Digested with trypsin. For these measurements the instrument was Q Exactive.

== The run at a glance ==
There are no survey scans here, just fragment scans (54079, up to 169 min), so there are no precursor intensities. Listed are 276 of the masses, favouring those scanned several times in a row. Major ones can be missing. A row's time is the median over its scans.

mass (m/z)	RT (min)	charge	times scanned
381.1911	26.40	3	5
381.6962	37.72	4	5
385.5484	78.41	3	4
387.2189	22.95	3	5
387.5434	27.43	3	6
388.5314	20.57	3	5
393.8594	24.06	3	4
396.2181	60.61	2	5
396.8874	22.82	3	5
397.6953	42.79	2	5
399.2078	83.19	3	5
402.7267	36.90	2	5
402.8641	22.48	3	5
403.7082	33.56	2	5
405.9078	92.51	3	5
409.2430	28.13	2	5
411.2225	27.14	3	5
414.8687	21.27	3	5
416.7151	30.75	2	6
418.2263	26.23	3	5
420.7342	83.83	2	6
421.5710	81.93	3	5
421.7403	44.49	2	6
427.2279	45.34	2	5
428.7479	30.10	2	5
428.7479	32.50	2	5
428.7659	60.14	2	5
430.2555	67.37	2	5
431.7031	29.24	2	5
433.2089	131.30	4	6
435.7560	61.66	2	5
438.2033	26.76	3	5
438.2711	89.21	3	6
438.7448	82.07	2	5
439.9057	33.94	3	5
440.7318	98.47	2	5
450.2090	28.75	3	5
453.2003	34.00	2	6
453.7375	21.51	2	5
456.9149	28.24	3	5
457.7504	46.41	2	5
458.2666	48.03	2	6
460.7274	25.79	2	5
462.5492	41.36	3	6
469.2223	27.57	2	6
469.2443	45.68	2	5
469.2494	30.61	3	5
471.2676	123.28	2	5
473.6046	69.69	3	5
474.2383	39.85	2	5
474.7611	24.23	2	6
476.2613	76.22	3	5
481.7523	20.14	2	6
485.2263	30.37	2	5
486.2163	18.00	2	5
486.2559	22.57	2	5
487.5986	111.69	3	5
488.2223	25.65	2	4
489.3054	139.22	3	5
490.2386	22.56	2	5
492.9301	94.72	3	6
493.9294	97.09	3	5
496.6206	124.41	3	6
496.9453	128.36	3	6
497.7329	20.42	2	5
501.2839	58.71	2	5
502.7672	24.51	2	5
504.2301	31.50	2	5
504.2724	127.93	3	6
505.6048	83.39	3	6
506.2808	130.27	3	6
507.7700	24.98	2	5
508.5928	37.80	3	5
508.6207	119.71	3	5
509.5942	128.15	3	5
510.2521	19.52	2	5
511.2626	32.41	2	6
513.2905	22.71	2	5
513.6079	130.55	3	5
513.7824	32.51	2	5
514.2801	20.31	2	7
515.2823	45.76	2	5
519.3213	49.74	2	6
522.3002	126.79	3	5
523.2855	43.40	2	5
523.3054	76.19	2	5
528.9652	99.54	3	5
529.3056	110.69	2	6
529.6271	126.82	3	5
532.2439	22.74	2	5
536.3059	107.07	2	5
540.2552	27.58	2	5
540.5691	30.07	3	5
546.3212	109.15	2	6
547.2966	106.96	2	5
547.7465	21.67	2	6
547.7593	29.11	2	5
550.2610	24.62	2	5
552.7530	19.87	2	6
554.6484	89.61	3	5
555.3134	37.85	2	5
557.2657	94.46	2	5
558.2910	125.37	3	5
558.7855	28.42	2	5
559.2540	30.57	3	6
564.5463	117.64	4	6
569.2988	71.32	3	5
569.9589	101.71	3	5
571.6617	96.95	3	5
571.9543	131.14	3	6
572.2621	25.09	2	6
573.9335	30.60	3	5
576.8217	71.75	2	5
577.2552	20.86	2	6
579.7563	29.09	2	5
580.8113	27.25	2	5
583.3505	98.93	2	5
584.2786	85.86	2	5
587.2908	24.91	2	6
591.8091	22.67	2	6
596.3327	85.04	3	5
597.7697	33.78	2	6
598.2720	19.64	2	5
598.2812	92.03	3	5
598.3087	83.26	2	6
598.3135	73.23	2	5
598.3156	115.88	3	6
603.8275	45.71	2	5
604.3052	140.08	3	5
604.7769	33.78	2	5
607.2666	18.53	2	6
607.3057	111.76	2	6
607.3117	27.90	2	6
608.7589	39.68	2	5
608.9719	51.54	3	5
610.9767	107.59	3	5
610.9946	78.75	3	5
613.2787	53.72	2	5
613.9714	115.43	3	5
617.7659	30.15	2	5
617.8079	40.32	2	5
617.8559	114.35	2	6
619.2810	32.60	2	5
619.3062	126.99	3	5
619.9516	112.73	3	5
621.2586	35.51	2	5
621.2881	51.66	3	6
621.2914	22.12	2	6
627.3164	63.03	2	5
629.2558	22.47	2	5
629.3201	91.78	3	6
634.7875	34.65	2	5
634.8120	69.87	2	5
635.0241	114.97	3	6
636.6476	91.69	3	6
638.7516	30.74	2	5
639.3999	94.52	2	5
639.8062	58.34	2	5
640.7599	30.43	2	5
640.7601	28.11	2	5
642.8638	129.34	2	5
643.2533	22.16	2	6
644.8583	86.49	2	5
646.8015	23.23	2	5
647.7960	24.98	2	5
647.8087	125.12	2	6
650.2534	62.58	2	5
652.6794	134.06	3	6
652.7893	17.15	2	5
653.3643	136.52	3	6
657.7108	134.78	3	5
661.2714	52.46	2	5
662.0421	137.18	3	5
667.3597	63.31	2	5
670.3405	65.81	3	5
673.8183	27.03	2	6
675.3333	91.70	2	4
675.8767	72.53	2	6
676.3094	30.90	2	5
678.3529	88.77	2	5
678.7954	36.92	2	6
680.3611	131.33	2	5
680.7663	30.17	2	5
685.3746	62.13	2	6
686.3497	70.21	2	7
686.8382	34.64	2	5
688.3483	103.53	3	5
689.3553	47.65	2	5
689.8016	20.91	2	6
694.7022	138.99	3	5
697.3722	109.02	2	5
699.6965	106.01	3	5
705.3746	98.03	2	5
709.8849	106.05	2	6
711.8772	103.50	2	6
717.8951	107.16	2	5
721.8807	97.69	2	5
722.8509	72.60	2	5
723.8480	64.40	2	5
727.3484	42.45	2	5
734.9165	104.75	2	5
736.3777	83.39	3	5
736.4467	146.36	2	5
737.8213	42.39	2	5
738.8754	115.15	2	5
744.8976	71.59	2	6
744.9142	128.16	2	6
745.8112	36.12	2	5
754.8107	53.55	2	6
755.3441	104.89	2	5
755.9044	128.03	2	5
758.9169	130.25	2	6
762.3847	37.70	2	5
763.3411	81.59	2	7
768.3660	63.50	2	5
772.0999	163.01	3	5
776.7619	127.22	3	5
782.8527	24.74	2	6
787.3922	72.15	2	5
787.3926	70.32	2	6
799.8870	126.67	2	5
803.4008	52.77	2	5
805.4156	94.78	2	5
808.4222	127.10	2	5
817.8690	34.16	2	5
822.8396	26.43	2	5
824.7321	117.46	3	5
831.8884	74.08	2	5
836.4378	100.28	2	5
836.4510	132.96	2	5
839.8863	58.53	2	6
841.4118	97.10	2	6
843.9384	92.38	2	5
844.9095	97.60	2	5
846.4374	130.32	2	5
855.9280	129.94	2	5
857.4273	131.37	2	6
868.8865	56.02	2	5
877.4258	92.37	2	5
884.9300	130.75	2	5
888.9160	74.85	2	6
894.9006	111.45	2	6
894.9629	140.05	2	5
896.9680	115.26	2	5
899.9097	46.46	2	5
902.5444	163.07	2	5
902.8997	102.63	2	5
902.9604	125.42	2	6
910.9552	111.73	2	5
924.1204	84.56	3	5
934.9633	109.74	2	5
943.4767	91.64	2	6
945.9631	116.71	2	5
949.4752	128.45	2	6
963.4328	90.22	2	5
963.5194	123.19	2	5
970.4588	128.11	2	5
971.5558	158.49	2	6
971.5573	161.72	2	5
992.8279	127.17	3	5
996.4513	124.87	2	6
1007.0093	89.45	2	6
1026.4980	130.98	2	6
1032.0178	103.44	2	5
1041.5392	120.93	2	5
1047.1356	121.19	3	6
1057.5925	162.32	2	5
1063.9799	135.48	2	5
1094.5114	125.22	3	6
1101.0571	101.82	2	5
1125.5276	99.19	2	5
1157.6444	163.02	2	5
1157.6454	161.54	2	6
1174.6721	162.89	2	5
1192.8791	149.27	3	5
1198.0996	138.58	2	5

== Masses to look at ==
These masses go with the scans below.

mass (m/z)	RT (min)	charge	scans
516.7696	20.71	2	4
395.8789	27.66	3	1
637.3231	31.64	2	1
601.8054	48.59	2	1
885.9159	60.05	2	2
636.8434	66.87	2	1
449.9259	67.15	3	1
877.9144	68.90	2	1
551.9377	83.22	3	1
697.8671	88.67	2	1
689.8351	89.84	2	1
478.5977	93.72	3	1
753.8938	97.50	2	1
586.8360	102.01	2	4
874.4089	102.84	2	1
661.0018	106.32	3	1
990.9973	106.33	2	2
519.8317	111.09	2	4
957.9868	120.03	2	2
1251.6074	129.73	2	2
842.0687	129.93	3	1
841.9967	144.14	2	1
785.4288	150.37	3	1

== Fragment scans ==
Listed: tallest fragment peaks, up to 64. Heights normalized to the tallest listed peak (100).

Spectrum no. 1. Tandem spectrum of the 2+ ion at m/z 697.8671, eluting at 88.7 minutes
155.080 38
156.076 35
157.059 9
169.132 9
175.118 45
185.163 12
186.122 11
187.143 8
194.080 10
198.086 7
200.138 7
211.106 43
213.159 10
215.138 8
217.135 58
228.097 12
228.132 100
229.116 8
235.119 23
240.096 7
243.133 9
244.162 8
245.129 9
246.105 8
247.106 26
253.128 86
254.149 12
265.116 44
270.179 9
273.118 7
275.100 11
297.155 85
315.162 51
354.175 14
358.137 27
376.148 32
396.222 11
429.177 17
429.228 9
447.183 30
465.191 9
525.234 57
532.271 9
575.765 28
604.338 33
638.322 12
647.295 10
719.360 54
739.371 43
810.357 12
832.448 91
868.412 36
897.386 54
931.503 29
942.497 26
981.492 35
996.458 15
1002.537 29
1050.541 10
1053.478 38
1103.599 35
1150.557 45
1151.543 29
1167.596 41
Ions assigned: y1 +H = 156.076, y2 +P = 253.128, y3 +T = 354.175, y5 +GN = 525.234, y6 +I = 638.322, y7 +T = 739.371, y8 +E = 868.412, y9 +L = 981.492, y11 +SV = 1167.596, b2 +VQ = 228.132, b3 +S = 315.162, y2-18 = 235.119, y10-17(2+) = 532.271, y11-17 = 1150.557, b2-17 = 211.106, b3-18 = 297.155, b4-18 = 396.222, a2 = 200.138, int. VL-28 = 185.163, int. TI-28 = 187.143, int. VL = 213.159, int. TI = 215.138, int. LE = 243.133, int. GNT = 273.118
Hits:
#1 VQSVLETIGNTPH [99%]

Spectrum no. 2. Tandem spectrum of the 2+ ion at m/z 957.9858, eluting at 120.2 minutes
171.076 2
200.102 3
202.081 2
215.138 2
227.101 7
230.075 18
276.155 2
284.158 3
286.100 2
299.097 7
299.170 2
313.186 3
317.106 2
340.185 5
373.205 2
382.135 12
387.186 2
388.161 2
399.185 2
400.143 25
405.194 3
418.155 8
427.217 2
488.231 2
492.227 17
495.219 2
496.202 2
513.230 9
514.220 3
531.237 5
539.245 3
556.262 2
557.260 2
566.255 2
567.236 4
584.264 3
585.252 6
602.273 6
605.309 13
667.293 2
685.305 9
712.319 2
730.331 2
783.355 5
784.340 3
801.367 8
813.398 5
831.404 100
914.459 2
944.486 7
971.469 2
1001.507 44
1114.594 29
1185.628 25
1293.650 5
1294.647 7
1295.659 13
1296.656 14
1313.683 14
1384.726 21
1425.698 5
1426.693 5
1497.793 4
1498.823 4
Ions assigned: y2 +EK = 276.155, y3 +E = 405.194, y4 +S = 492.227, y5 +L = 605.309, y7 +PE = 831.404, y8 +I = 944.486, y9 +G = 1001.507, y10 +I = 1114.594, y11 +A = 1185.628, y12 +Q = 1313.683, y13 +A = 1384.726, y14 +L = 1497.793, b2 +ND = 230.075, b3 +S = 317.106, b4 +T = 418.155, b5 +L = 531.237, b6 +A = 602.273, b7 +Q = 730.331, b8 +A = 801.367, b9 +I = 914.459, b10 +G = 971.469, y3-18 = 387.186, y7-18 = 813.398, y12-17 = 1296.656, b3-18 = 299.097, b4-18 = 400.143, b5-18 = 513.230, b6-18 = 584.264, b6-17 = 585.252, b7-18 = 712.319, b8-18 = 783.355, b8-17 = 784.340, a2 = 202.081, int. AQ = 200.102, int. TL = 215.138, int. PE = 227.101, int. LAQ = 313.186, int. IPE = 340.185, int. STLA = 373.205, int. PELS = 427.217
Hits:
#1 NDSTLAQAIGIPELSEEK [99%]

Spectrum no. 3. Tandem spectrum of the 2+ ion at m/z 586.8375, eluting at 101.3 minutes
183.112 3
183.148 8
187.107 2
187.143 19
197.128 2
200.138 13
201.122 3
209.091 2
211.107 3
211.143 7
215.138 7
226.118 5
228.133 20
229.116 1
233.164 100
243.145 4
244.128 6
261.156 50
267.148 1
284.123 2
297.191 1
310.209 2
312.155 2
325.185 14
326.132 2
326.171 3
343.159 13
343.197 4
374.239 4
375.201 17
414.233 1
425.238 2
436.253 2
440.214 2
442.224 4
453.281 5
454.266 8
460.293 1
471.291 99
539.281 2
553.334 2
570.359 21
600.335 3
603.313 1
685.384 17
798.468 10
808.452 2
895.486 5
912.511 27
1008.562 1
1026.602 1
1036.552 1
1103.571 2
Ions assigned: y3 +INK = 374.239, y4 +P = 471.291, y5 +V = 570.359, y6 +D = 685.384, y6(2+) = 343.197, y7 +L = 798.468, b2 +FI = 261.156, b3 +N = 375.201, b5 +LD = 603.313, b8 +VPI = 912.511, y2-17 = 244.128, y4-18 = 453.281, y4-17 = 454.266, y5-17 = 553.334, b2-18 = 243.145, b8-17 = 895.486, a2 = 233.164, int. PI-28 = 183.148, int. VP = 197.128, int. IN-28 = 200.138, int. LD-28 = 201.122, int. PI = 211.143, int. IN = 228.133, int. LD = 229.116, int. VPI = 310.209, int. DVP = 312.155, int. PIN = 325.185, int. NLD = 343.159, int. LDVP = 425.238, int. NLDV = 442.224
Hits:
#1 FINLDVPINK [99%]

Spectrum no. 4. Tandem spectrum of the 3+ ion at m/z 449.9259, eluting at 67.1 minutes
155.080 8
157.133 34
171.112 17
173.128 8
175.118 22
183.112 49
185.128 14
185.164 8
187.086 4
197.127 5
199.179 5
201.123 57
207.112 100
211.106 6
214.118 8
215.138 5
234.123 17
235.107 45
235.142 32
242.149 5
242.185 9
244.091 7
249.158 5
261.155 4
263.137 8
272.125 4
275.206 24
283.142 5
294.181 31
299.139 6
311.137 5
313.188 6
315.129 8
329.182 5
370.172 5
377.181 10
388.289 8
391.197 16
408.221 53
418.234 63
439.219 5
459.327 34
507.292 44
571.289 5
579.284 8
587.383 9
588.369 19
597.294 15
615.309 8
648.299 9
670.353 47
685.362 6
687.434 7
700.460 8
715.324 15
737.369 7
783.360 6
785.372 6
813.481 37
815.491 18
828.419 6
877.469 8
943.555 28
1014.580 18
Ions assigned: y2 +KK = 275.206, y3 +L = 388.289, y4 +A = 459.327, y5 +Q = 587.383, y6 +L = 700.460, y7 +D = 815.491, y9 +GA = 943.555, y10 +A = 1014.580, b2 +AY = 235.107, b7 = 648.299, a2 = 207.112, int. GAD = 244.091, int. AGAD = 315.129, int. YVAG = 391.197
Hits:
#1 AYVAGADLQALKK [99%]

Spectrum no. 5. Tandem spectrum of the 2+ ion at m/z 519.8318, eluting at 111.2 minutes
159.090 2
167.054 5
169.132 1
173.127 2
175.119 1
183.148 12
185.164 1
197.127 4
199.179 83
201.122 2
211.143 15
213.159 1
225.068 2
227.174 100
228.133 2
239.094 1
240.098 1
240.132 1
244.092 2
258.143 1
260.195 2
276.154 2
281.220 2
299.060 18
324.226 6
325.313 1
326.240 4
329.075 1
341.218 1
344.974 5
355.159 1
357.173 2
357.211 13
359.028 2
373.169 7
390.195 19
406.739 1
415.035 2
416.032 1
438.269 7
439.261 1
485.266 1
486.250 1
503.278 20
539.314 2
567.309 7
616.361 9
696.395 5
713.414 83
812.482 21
Ions assigned: y2 +EK = 276.154, y3 +N = 390.195, y4 +L = 503.278, y5 +L = 616.361, y6 +P = 713.414, y6(2+) = 357.211, y7 +V = 812.482, b2 +LL = 227.174, b3 +V = 326.240, y2-18 = 258.143, y3-17 = 373.169, y4-18 = 485.266, y4-17 = 486.250, a2 = 199.179, int. VP-28 = 169.132, int. PL-28 = 183.148, int. LV-28 = 185.164, int. VP = 197.127, int. PL = 211.143, int. LV = 213.159, int. LN = 228.133, int. NE = 244.092, int. PLL = 324.226, int. LLN = 341.218, int. LNE = 357.173, int. PLLN = 438.269, int. PLLNE = 567.309
Hits:
#1 LLVPLLNEK [98%]

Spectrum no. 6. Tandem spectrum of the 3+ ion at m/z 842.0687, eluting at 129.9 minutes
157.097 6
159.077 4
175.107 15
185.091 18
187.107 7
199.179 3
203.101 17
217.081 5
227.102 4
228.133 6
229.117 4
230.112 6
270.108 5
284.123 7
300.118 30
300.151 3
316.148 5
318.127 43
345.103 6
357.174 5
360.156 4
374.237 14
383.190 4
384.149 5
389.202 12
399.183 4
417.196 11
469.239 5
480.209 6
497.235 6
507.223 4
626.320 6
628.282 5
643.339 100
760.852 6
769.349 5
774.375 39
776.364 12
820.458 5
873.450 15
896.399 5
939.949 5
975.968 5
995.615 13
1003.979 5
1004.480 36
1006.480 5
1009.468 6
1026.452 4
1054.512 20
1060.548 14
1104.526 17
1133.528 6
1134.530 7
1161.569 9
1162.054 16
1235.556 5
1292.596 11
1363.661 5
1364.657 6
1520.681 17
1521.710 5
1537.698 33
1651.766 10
Ions assigned: y3 +NLK = 374.237, y6 +PGD = 643.339, y7 +M = 774.375, y8 +V = 873.450, y9 +M = 1004.480, y10 +E = 1133.528, y14 = 1537.698, y14(2+) = 769.349, y17(2+) +VEL = 939.949, y19(2+) +GA = 1003.979, y20(2+) +T = 1054.512, y22(2+) +DV = 1161.569, b2 +TT = 203.101, b3 +D = 318.127, b4 +V = 417.196, b12 = 1235.556, b13 +G = 1292.596, b15 +VE = 1520.681, b16 +M = 1651.766, y6-17 = 626.320, y14-17(2+) = 760.852, b2-18 = 185.091, b3-18 = 300.118, b4-18 = 399.183, b7-18 = 628.282, a2 = 175.107, a4 = 389.202, int. GV = 157.097, int. TG = 159.077, int. TD = 217.081, int. NL = 228.133, int. VE = 229.117, int. TGA = 230.112, int. PGD = 270.108, int. TDV = 316.148, int. GAVE = 357.174, int. VEM = 360.156, int. PGDN = 384.149, int. PGDNL = 497.235, y10 isotope = 1134.530
Hits:
#1 TTDVTGAVELPEGVEMVMPGDNLK, carrying a sodium ion in place of a proton (+21.982 Da) at an undetermined site [90%]

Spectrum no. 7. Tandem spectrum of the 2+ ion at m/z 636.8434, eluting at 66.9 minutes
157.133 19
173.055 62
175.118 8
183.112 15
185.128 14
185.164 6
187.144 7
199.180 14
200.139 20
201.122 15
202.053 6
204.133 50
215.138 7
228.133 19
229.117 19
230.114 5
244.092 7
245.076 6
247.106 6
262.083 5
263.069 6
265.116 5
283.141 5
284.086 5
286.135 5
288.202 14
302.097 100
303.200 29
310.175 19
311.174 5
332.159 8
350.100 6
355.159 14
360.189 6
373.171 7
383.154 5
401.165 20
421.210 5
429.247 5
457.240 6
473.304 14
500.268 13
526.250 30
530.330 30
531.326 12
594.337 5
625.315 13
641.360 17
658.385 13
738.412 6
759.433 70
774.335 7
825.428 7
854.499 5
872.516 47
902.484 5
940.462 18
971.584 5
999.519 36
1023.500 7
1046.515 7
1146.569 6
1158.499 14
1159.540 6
Ions assigned: y2 +GK = 204.133, y3 +V = 303.200, y5 +GI = 473.304, y6 +G = 530.330, y7 +Q = 658.385, y8 +T = 759.433, y9 +L = 872.516, y10 +V = 971.584, b2 +GD = 173.055, b3 +E = 302.097, b4 +V = 401.165, y7-17 = 641.360, y9-18 = 854.499, b3-18 = 284.086, b4-18 = 383.154, a4 = 373.171, int. LT-28 = 187.144, int. EV-28 = 201.122, int. LT = 215.138, int. GGI = 228.133, int. EV = 229.117, int. TQ = 230.114, int. DE = 245.076
Hits:
#1 GDEVLTQGGIVGK [99%]

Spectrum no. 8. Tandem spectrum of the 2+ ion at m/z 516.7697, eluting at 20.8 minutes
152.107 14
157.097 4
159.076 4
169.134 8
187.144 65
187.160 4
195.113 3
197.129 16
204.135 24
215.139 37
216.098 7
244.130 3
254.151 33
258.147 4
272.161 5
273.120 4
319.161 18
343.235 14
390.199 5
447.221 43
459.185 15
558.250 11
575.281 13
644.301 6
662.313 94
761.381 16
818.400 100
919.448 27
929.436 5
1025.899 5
Ions assigned: y2 +GK = 204.135, y3 +D = 319.161, y4 +A = 390.199, y5 +G = 447.221, y6 +Q = 575.281, y7 +S = 662.313, y8 +V = 761.381, y9 +G = 818.400, y10 +T = 919.448, b2 +LT = 215.139, b3 +G = 272.161, y6-17 = 558.250, y7-18 = 644.301, b2-18 = 197.129, b3-18 = 254.151, a2 = 187.144, int. GV = 157.097, int. TG = 159.076, int. SQ = 216.098, int. GVS = 244.130, int. TGV = 258.147, int. SQG = 273.120
Hits:
#1 LTGVSQGADGK [99%]

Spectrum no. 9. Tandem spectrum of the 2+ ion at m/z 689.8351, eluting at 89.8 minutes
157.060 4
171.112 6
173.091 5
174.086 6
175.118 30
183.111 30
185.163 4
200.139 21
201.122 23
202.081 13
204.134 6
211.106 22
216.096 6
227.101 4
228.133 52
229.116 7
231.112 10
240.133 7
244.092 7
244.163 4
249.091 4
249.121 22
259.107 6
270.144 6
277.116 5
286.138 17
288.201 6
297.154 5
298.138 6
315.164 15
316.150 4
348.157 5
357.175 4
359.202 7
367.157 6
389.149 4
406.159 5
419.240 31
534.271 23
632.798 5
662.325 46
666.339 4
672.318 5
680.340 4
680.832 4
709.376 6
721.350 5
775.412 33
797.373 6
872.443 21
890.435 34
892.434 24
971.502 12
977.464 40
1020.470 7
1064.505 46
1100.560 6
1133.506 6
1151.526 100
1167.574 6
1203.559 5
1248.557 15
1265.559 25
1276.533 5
Ions assigned: y1 +R = 175.118, y2 +L = 288.201, y3 +M = 419.240, y4 +D = 534.271, y5 +Q = 662.325, y6 +I = 775.412, y7 +D = 890.435, y8 +S = 977.464, y9 +S = 1064.505, y10 +S = 1151.526, y11 +N = 1265.559, b2 +IN = 228.133, b3 +S = 315.164, b2-17 = 211.106, b3-18 = 297.154, b3-17 = 298.138, a2 = 200.139, p-18(2+) = 680.832, int. NS-28 = 174.086, int. DI-28 = 201.122, int. NS = 202.081, int. QD-28 = 216.096, int. DI = 229.116, int. QD = 244.092, int. SDI = 316.150, int. DIQ = 357.175
Hits:
#1 INSSSDIQDMLR [99%]

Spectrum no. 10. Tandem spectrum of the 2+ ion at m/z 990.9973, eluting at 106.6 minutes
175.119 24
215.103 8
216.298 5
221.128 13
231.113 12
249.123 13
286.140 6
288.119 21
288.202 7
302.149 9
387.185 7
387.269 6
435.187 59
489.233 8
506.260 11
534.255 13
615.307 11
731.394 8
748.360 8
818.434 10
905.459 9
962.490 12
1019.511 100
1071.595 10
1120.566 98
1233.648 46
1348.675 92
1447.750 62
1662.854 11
Ions assigned: y1 +R = 175.119, y2 +L = 288.202, y3 +V = 387.269, y6 +SQE = 731.394, y7 +S = 818.434, y8 +S = 905.459, y11 +TGG = 1120.566, y12 +L = 1233.648, y13 +D = 1348.675, y14 +V = 1447.750, b2 +FT = 249.123, b4 +AD = 435.187, b5 +V = 534.255, b7 +VD = 748.360, b9 +LT = 962.490, b10 +G = 1019.511, b2-18 = 231.113, b3-18 = 302.149, b6-18 = 615.307, a2 = 221.128, a5 = 506.260, int. DV = 215.103, int. ADV = 286.140, int. TAD = 288.119, int. TADV = 387.185
Hits:
#1 FTADVVDLTGGSSSQEVLR [99%]

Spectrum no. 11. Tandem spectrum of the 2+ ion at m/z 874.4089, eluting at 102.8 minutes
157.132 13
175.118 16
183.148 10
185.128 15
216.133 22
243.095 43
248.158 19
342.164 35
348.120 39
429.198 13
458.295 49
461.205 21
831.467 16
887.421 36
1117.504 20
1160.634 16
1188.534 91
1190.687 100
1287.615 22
Ions assigned: y1 +R = 175.118, y7 = 887.421, y9 +ET = 1117.504, y10 +A = 1188.534, y11 +V = 1287.615, b3 +AEM(+15.99) = 348.120, b4 +L = 461.205
Hits:
#1 AEM(+15.99)LVAETPNSWMPR [90%]

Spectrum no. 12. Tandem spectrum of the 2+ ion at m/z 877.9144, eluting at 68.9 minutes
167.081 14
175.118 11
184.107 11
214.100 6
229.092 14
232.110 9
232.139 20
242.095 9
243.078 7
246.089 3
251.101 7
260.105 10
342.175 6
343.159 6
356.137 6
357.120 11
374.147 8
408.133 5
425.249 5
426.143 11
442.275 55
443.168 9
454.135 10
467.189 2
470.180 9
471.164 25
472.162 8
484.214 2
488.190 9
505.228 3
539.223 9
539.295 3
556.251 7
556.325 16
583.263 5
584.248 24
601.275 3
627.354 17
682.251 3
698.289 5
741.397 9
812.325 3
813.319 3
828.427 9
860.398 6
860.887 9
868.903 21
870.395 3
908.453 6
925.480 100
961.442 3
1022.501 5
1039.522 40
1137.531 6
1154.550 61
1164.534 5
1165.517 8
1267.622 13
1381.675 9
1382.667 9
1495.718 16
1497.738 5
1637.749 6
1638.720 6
Ions assigned: y1 +R = 175.118, y2 +G = 232.139, y4 +PL = 442.275, y6 +AN = 627.354, y7 +N = 741.397, y8 +S = 828.427, y9 +P = 925.480, y10 +N = 1039.522, y11 +D = 1154.550, y12 +I = 1267.622, y13 +N = 1381.675, y14 +N = 1495.718, b2 +QM = 260.105, b3 +N = 374.147, b4 +N = 488.190, b5 +I = 601.275, y4-17 = 425.249, y5-17 = 539.295, y9-17 = 908.453, y10-17 = 1022.501, y11-17 = 1137.531, b2-18 = 242.095, b2-17 = 243.078, b3-18 = 356.137, b3-17 = 357.120, b4-18 = 470.180, b4-17 = 471.164, b5-18 = 583.263, b5-17 = 584.248, b6-18 = 698.289, b7-18 = 812.325, b7-17 = 813.319, a2 = 232.110, p-18(2+) = 868.903, int. NN = 229.092, int. MN = 246.089, int. NNI = 342.175, int. NID = 343.159, int. PSNAN = 484.214, y13 isotope = 1382.667
Hits:
#1 QMNNIDNPSNANPLGR [99%]

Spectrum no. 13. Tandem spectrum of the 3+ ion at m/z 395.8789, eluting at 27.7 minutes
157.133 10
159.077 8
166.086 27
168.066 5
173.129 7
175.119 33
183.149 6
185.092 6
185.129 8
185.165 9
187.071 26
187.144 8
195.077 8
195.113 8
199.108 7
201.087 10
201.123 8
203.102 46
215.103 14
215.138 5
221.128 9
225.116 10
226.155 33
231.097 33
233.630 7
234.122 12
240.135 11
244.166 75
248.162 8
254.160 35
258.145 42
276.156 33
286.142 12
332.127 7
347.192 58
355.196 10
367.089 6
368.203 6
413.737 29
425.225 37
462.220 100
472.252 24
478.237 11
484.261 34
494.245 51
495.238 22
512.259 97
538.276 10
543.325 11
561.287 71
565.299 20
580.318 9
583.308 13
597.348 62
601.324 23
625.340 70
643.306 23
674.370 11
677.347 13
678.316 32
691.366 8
Ions assigned: y2 +EK = 276.156, y3 +A = 347.192, y4 +D = 462.220, y5 +V = 561.287, y6 +L = 674.370, b2 +RP = 254.160, b3 +N = 368.203, b4 +G = 425.225, b5 +S = 512.259, b6 +L = 625.340, y2-18 = 258.145, b5-18 = 494.245, a5 = 484.261, a6 = 597.348, int. DA-28 = 159.077, int. SL-28 = 173.129, int. DA = 187.071, int. AE = 201.087, int. SL = 201.123, int. VD = 215.103, int. VDA = 286.142
Hits:
#1 RPNGSLVDAEK [99%]

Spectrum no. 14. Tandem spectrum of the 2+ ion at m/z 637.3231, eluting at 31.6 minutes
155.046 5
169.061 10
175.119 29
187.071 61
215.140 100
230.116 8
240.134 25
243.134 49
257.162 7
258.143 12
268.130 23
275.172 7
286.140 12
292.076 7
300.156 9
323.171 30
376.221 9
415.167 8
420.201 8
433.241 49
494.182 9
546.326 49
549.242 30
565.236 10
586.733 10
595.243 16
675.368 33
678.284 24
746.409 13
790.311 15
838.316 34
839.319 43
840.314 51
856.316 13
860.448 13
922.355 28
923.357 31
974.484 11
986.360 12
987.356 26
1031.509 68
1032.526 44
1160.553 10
Ions assigned: y2 +QK = 275.172, y3 +T = 376.221, y4 +G = 433.241, y5 +L = 546.326, y6 +E = 675.368, y7 +A = 746.409, y8 +N = 860.448, y9 +N = 974.484, y10 +G = 1031.509, y11 +E = 1160.553, b2 +LE = 243.134, b3 +G = 300.156, y2-18 = 257.162, y2-17 = 258.143, a2 = 215.140, int. EG-18 = 169.061, int. EG = 187.071, int. TQ = 230.116
Hits:
#1 LEGNNAELGTQK [99%]

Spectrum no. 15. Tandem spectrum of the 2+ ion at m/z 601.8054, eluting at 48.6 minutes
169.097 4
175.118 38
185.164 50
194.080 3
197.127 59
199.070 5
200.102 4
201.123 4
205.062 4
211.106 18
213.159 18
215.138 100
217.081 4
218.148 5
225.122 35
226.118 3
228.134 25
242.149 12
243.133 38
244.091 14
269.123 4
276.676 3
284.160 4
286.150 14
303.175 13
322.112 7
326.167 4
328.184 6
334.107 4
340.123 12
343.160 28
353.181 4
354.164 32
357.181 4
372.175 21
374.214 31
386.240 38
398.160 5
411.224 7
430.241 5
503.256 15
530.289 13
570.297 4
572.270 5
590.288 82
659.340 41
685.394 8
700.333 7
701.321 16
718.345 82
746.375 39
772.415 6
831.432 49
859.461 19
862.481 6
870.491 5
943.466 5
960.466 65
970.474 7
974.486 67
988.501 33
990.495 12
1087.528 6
Ions assigned: y1 +R = 175.118, y2 +Q = 303.175, y3 +A = 374.214, y4 +E = 503.256, y5 +S = 590.288, y6 +Q = 718.345, y7 +L = 831.432, y8 +E = 960.466, b2 +EI = 243.133, b3 +E = 372.175, y2-17 = 286.150, y6-18 = 700.333, y6-17 = 701.321, b2-18 = 225.122, b3-18 = 354.164, a2 = 215.138, int. SE-18 = 199.070, int. AQ = 200.102, int. SE = 217.081, int. LQ = 242.149
Hits:
#1 EIELQSEAQR [99%]

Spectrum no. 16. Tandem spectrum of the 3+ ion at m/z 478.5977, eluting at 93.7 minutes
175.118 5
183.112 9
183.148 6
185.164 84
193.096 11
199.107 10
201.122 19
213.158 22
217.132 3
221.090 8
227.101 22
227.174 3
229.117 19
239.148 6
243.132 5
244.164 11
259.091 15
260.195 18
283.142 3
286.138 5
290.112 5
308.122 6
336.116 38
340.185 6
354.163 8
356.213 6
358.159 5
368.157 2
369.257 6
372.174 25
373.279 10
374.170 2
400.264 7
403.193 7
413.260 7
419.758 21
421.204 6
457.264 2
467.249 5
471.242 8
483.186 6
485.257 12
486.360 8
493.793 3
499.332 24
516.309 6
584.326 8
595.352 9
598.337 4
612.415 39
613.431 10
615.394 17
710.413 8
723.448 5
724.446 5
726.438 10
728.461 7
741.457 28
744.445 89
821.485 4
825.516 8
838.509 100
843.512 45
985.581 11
Ions assigned: y2 +PK = 244.164, y3 +R = 400.264, y4 +V = 499.332, y5 +I = 612.415, y6 +E = 741.457, y7 +P = 838.509, y7(2+) = 419.758, y8 +F = 985.581, b2 +ID = 229.117, b3 +G = 286.138, y6-18 = 723.448, y7-17 = 821.485, a2 = 201.122, int. DGY = 336.116, int. PEI = 340.185, int. GYF = 368.157, int. IVR = 369.257, int. FPE = 374.170, int. DGYF = 483.186, int. PEIVR = 595.352
Hits:
#1 IDGYFPEIVRPK [99%]

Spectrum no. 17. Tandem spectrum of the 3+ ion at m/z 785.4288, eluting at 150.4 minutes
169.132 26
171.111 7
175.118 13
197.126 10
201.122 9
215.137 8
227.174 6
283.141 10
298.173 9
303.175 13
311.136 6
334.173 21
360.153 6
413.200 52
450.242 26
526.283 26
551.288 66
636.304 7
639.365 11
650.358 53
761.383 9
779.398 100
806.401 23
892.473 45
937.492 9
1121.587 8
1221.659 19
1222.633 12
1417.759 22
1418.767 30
Ions assigned: y1 +R = 175.118, y3 +AG = 303.175, y4 +F = 450.242, y5 +T = 551.288, y6 +V = 650.358, y7 +E = 779.398, y8 +I = 892.473, y13 = 1417.759, b2 +GI = 171.111, b3 +Y = 334.173, b8 = 937.492, y7-18 = 761.383, b7-18 = 806.401, int. PV-28 = 169.132, int. PV = 197.126, int. VT = 201.122, int. TL = 215.137, int. LI = 227.174, int. YF-28 = 283.141, int. PVT = 298.173, int. YF = 311.136, int. PVTD = 413.200, int. PVTDL = 526.283, int. PVTDLI = 639.365, y13 isotope = 1418.767
Hits:
#1 GIYFETLIPVTDLIEVTFAGR [99%]

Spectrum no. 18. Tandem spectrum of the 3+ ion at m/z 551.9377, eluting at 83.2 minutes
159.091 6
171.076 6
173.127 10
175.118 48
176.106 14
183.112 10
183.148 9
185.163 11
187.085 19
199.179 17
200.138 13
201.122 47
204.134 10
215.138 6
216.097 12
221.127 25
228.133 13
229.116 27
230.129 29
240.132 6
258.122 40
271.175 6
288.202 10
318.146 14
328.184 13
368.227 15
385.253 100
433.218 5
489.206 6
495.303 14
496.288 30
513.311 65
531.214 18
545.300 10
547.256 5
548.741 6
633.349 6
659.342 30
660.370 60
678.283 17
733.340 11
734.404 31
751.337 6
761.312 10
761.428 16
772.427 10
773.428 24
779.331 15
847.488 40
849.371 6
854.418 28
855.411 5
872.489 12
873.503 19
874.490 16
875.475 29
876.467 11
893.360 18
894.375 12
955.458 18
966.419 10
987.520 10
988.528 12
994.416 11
Ions assigned: y1 +R = 175.118, y2 +L = 288.202, y3 +P = 385.253, y4 +Q = 513.311, y5 +F = 660.370, y6 +T = 761.428, y7 +N = 875.475, b5 = 531.214, b6 +F = 678.283, b7 +T = 779.331, b8 +N = 893.360, b9 +T = 994.416, y2-17 = 271.175, y3-17 = 368.227, y4-18 = 495.303, y4-17 = 496.288, b7-18 = 761.312, b9-17(2+) = 489.206, a7 = 751.337, a9 = 966.419
Hits:
#1 GSDRDFTNTFQPLR [99%]

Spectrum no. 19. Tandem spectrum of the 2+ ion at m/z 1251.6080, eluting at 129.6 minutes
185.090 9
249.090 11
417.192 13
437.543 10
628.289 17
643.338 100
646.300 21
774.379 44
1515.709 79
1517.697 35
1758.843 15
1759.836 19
Compared with scan 6, the neutral mass is about 21.98 Da lighter. The peaks in common include that scan's b4, y6 and y7. Shifted by that mass: that scan's y14 to 1515.709.
Ions assigned: y6 = 643.338, y7 +M = 774.379, y14 = 1515.709, b4 = 417.192, b7 +TGA = 646.300, b2-18 = 185.090, b7-18 = 628.289
Hits:
#1 TTDVTGAVELPEGVEMVMPGDNLK [60%]
#2 something unlisted [40%]

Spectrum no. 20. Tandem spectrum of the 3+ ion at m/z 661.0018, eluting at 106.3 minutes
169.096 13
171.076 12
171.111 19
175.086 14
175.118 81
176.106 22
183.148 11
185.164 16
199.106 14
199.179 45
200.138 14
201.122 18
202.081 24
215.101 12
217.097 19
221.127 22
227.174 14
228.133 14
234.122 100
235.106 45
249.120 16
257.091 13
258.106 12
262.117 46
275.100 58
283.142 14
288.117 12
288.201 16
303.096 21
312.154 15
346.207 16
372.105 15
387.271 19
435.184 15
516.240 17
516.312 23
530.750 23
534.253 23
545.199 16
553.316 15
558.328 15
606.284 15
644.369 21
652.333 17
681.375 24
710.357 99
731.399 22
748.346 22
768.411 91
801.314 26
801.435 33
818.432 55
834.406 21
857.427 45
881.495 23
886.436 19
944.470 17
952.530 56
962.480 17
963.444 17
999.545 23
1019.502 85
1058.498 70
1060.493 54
Same neutral mass as scan 10, at another charge and at about the same time. Recurring here: that scan's b7, b9, b10, y1, y2, y3, y6 and y7.
Ions assigned: y1 +R = 175.118, y2 +L = 288.201, y3 +V = 387.271, y4 +E = 516.312, y5 +Q = 644.369, y6 +S = 731.399, y7 +S = 818.432, b2 +FT = 249.120, b4 +AD = 435.184, b5 +V = 534.253, b7 +VD = 748.346, b9 +LT = 962.480, b10 +G = 1019.502, b5-18 = 516.240, b9-18 = 944.470, b11-18 = 1058.498, a2 = 221.127, int. GGS = 202.081, int. TAD = 288.117
Hits:
#1 FTADVVDLTGGSSSQEVLR [99%]

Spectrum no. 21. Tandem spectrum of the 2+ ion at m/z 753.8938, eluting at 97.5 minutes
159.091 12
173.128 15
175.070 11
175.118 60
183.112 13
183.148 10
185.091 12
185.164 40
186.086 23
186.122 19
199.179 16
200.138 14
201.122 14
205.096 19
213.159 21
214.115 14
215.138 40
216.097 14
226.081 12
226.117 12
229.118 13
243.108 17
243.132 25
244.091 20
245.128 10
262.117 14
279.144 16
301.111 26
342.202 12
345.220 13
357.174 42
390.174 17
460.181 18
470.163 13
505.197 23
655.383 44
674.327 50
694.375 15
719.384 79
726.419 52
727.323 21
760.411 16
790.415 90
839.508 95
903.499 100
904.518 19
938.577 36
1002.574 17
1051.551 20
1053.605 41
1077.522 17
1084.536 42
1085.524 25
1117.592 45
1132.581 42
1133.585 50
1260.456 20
Ions assigned: y1 +R = 175.118, y6 = 719.384, y7 +A = 790.415, y8 +L = 903.499, y9 +V = 1002.574, y10 +D = 1117.592, b2 +FG = 205.096, b3 +G = 262.117, b4 +Q = 390.174, b5 +D = 505.197, y6-64 = 655.383, y7-64 = 726.419, y8-64 = 839.508, y9-64 = 938.577, int. GGQ = 243.108, int. GQD = 301.111
Hits:
#1 FGGQDVLAGNIIM(+15.99)R [90%]

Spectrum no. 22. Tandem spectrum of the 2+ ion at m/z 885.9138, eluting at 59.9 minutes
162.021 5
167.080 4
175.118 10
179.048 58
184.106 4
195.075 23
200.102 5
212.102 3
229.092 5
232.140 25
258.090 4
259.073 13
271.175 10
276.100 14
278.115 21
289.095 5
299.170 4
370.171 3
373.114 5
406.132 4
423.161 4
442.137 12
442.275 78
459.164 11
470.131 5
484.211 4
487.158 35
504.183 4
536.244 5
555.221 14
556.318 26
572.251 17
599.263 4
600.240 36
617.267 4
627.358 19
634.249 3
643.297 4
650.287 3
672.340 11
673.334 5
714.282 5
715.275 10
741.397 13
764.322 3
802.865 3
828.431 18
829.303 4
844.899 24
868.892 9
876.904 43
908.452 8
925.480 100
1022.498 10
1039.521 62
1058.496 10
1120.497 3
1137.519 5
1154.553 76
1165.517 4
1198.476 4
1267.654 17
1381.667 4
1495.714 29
Against scan 12, this peptide measures about 16.00 Da heavier. Shared peaks include that scan's y6, y7, y8, y9, y10, y11, y13 and y14. Shifted by that mass: that scan's b2 to 276.100, b4 to 504.183, b5 to 617.267.
Ions assigned: y1 +R = 175.118, y2 +G = 232.140, y4 +PL = 442.275, y5 +N = 556.318, y6 +A = 627.358, y7 +N = 741.397, y8 +S = 828.431, y9 +P = 925.480, y10 +N = 1039.521, y11 +D = 1154.553, y13 +NI = 1381.667, y14 +N = 1495.714, b2 +QM(+15.99) = 276.100, b4 +NN = 504.183, b5 +I = 617.267, y9-17 = 908.452, y10-17 = 1022.498, y11-17 = 1137.519, b2-64 = 212.102, b2-18 = 258.090, b2-17 = 259.073, b3-17 = 373.114, b4-17 = 487.158, b5-18 = 599.263, b5-17 = 600.240, b6-18 = 714.282, b6-17 = 715.275, b7-17 = 829.303, b11-17 = 1198.476, p-18(2+) = 876.904, int. NN = 229.092, int. PSNA = 370.171, int. PSNAN = 484.211
Hits:
#1 QM(+15.99)NNIDNPSNANPLGR [99%]

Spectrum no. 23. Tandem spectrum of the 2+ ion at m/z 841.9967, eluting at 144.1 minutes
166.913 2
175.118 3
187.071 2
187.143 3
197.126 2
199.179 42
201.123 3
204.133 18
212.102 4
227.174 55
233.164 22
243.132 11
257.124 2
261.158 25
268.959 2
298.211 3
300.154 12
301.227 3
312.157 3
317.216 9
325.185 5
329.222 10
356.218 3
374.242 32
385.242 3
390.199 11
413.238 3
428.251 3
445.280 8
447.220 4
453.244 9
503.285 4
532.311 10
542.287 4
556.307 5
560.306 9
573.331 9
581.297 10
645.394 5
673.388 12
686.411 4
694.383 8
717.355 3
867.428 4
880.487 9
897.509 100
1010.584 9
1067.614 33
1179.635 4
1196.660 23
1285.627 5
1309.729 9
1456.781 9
Ions assigned: y2 +GK = 204.133, y3 +L = 317.216, y5 +QQ = 573.331, y6 +L = 686.411, y8 +PN = 897.509, y9 +L = 1010.584, y10 +G = 1067.614, y11 +E = 1196.660, y12 +L = 1309.729, b2 +IL = 227.174, b3 +F = 374.242, b6 +LEG = 673.388, y4-17 = 428.251, y5-17 = 556.307, y8-17 = 880.487, y11-17 = 1179.635, a2 = 199.179, a6 = 645.394, int. EG = 187.071, int. PN = 212.102, int. LF-28 = 233.164, int. LE = 243.132, int. QQ = 257.124, int. LF = 261.158, int. LEG = 300.154, int. LPN = 325.185, int. FLE = 390.199, int. LEGL = 413.238, int. FLEG = 447.220, int. PNLQ = 453.244, int. LFLE = 503.285, int. PNLQQ = 581.297, int. PNLQQL = 694.383
Hits:
#1 ILFLEGLPNLQQLGK [99%]

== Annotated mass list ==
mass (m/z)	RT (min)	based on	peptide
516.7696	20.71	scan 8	LTGVSQGADGK
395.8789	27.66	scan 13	RPNGSLVDAEK
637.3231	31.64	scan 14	LEGNNAELGTQK
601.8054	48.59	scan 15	EIELQSEAQR
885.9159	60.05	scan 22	QM(+15.99)NNIDNPSNANPLGR
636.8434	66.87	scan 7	GDEVLTQGGIVGK
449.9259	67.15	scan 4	AYVAGADLQALKK
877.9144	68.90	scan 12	QMNNIDNPSNANPLGR
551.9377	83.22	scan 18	GSDRDFTNTFQPLR
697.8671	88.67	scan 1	VQSVLETIGNTPH
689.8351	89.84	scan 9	INSSSDIQDMLR
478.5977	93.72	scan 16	IDGYFPEIVRPK
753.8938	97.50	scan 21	FGGQDVLAGNIIM(+15.99)R
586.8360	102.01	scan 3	FINLDVPINK
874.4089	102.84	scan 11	AEM(+15.99)LVAETPNSWMPR
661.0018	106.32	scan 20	FTADVVDLTGGSSSQEVLR
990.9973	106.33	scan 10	FTADVVDLTGGSSSQEVLR
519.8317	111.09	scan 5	LLVPLLNEK
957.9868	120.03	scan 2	NDSTLAQAIGIPELSEEK
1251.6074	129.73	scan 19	TTDVTGAVELPEGVEMVMPGDNLK (uncertain)
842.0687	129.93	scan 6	TTDVTGAVELPEGVEMVMPGDNLK, carrying a sodium ion in place of a proton (+21.982 Da) at an undetermined site
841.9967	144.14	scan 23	ILFLEGLPNLQQLGK
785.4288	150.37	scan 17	GIYFETLIPVTDLIEVTFAGR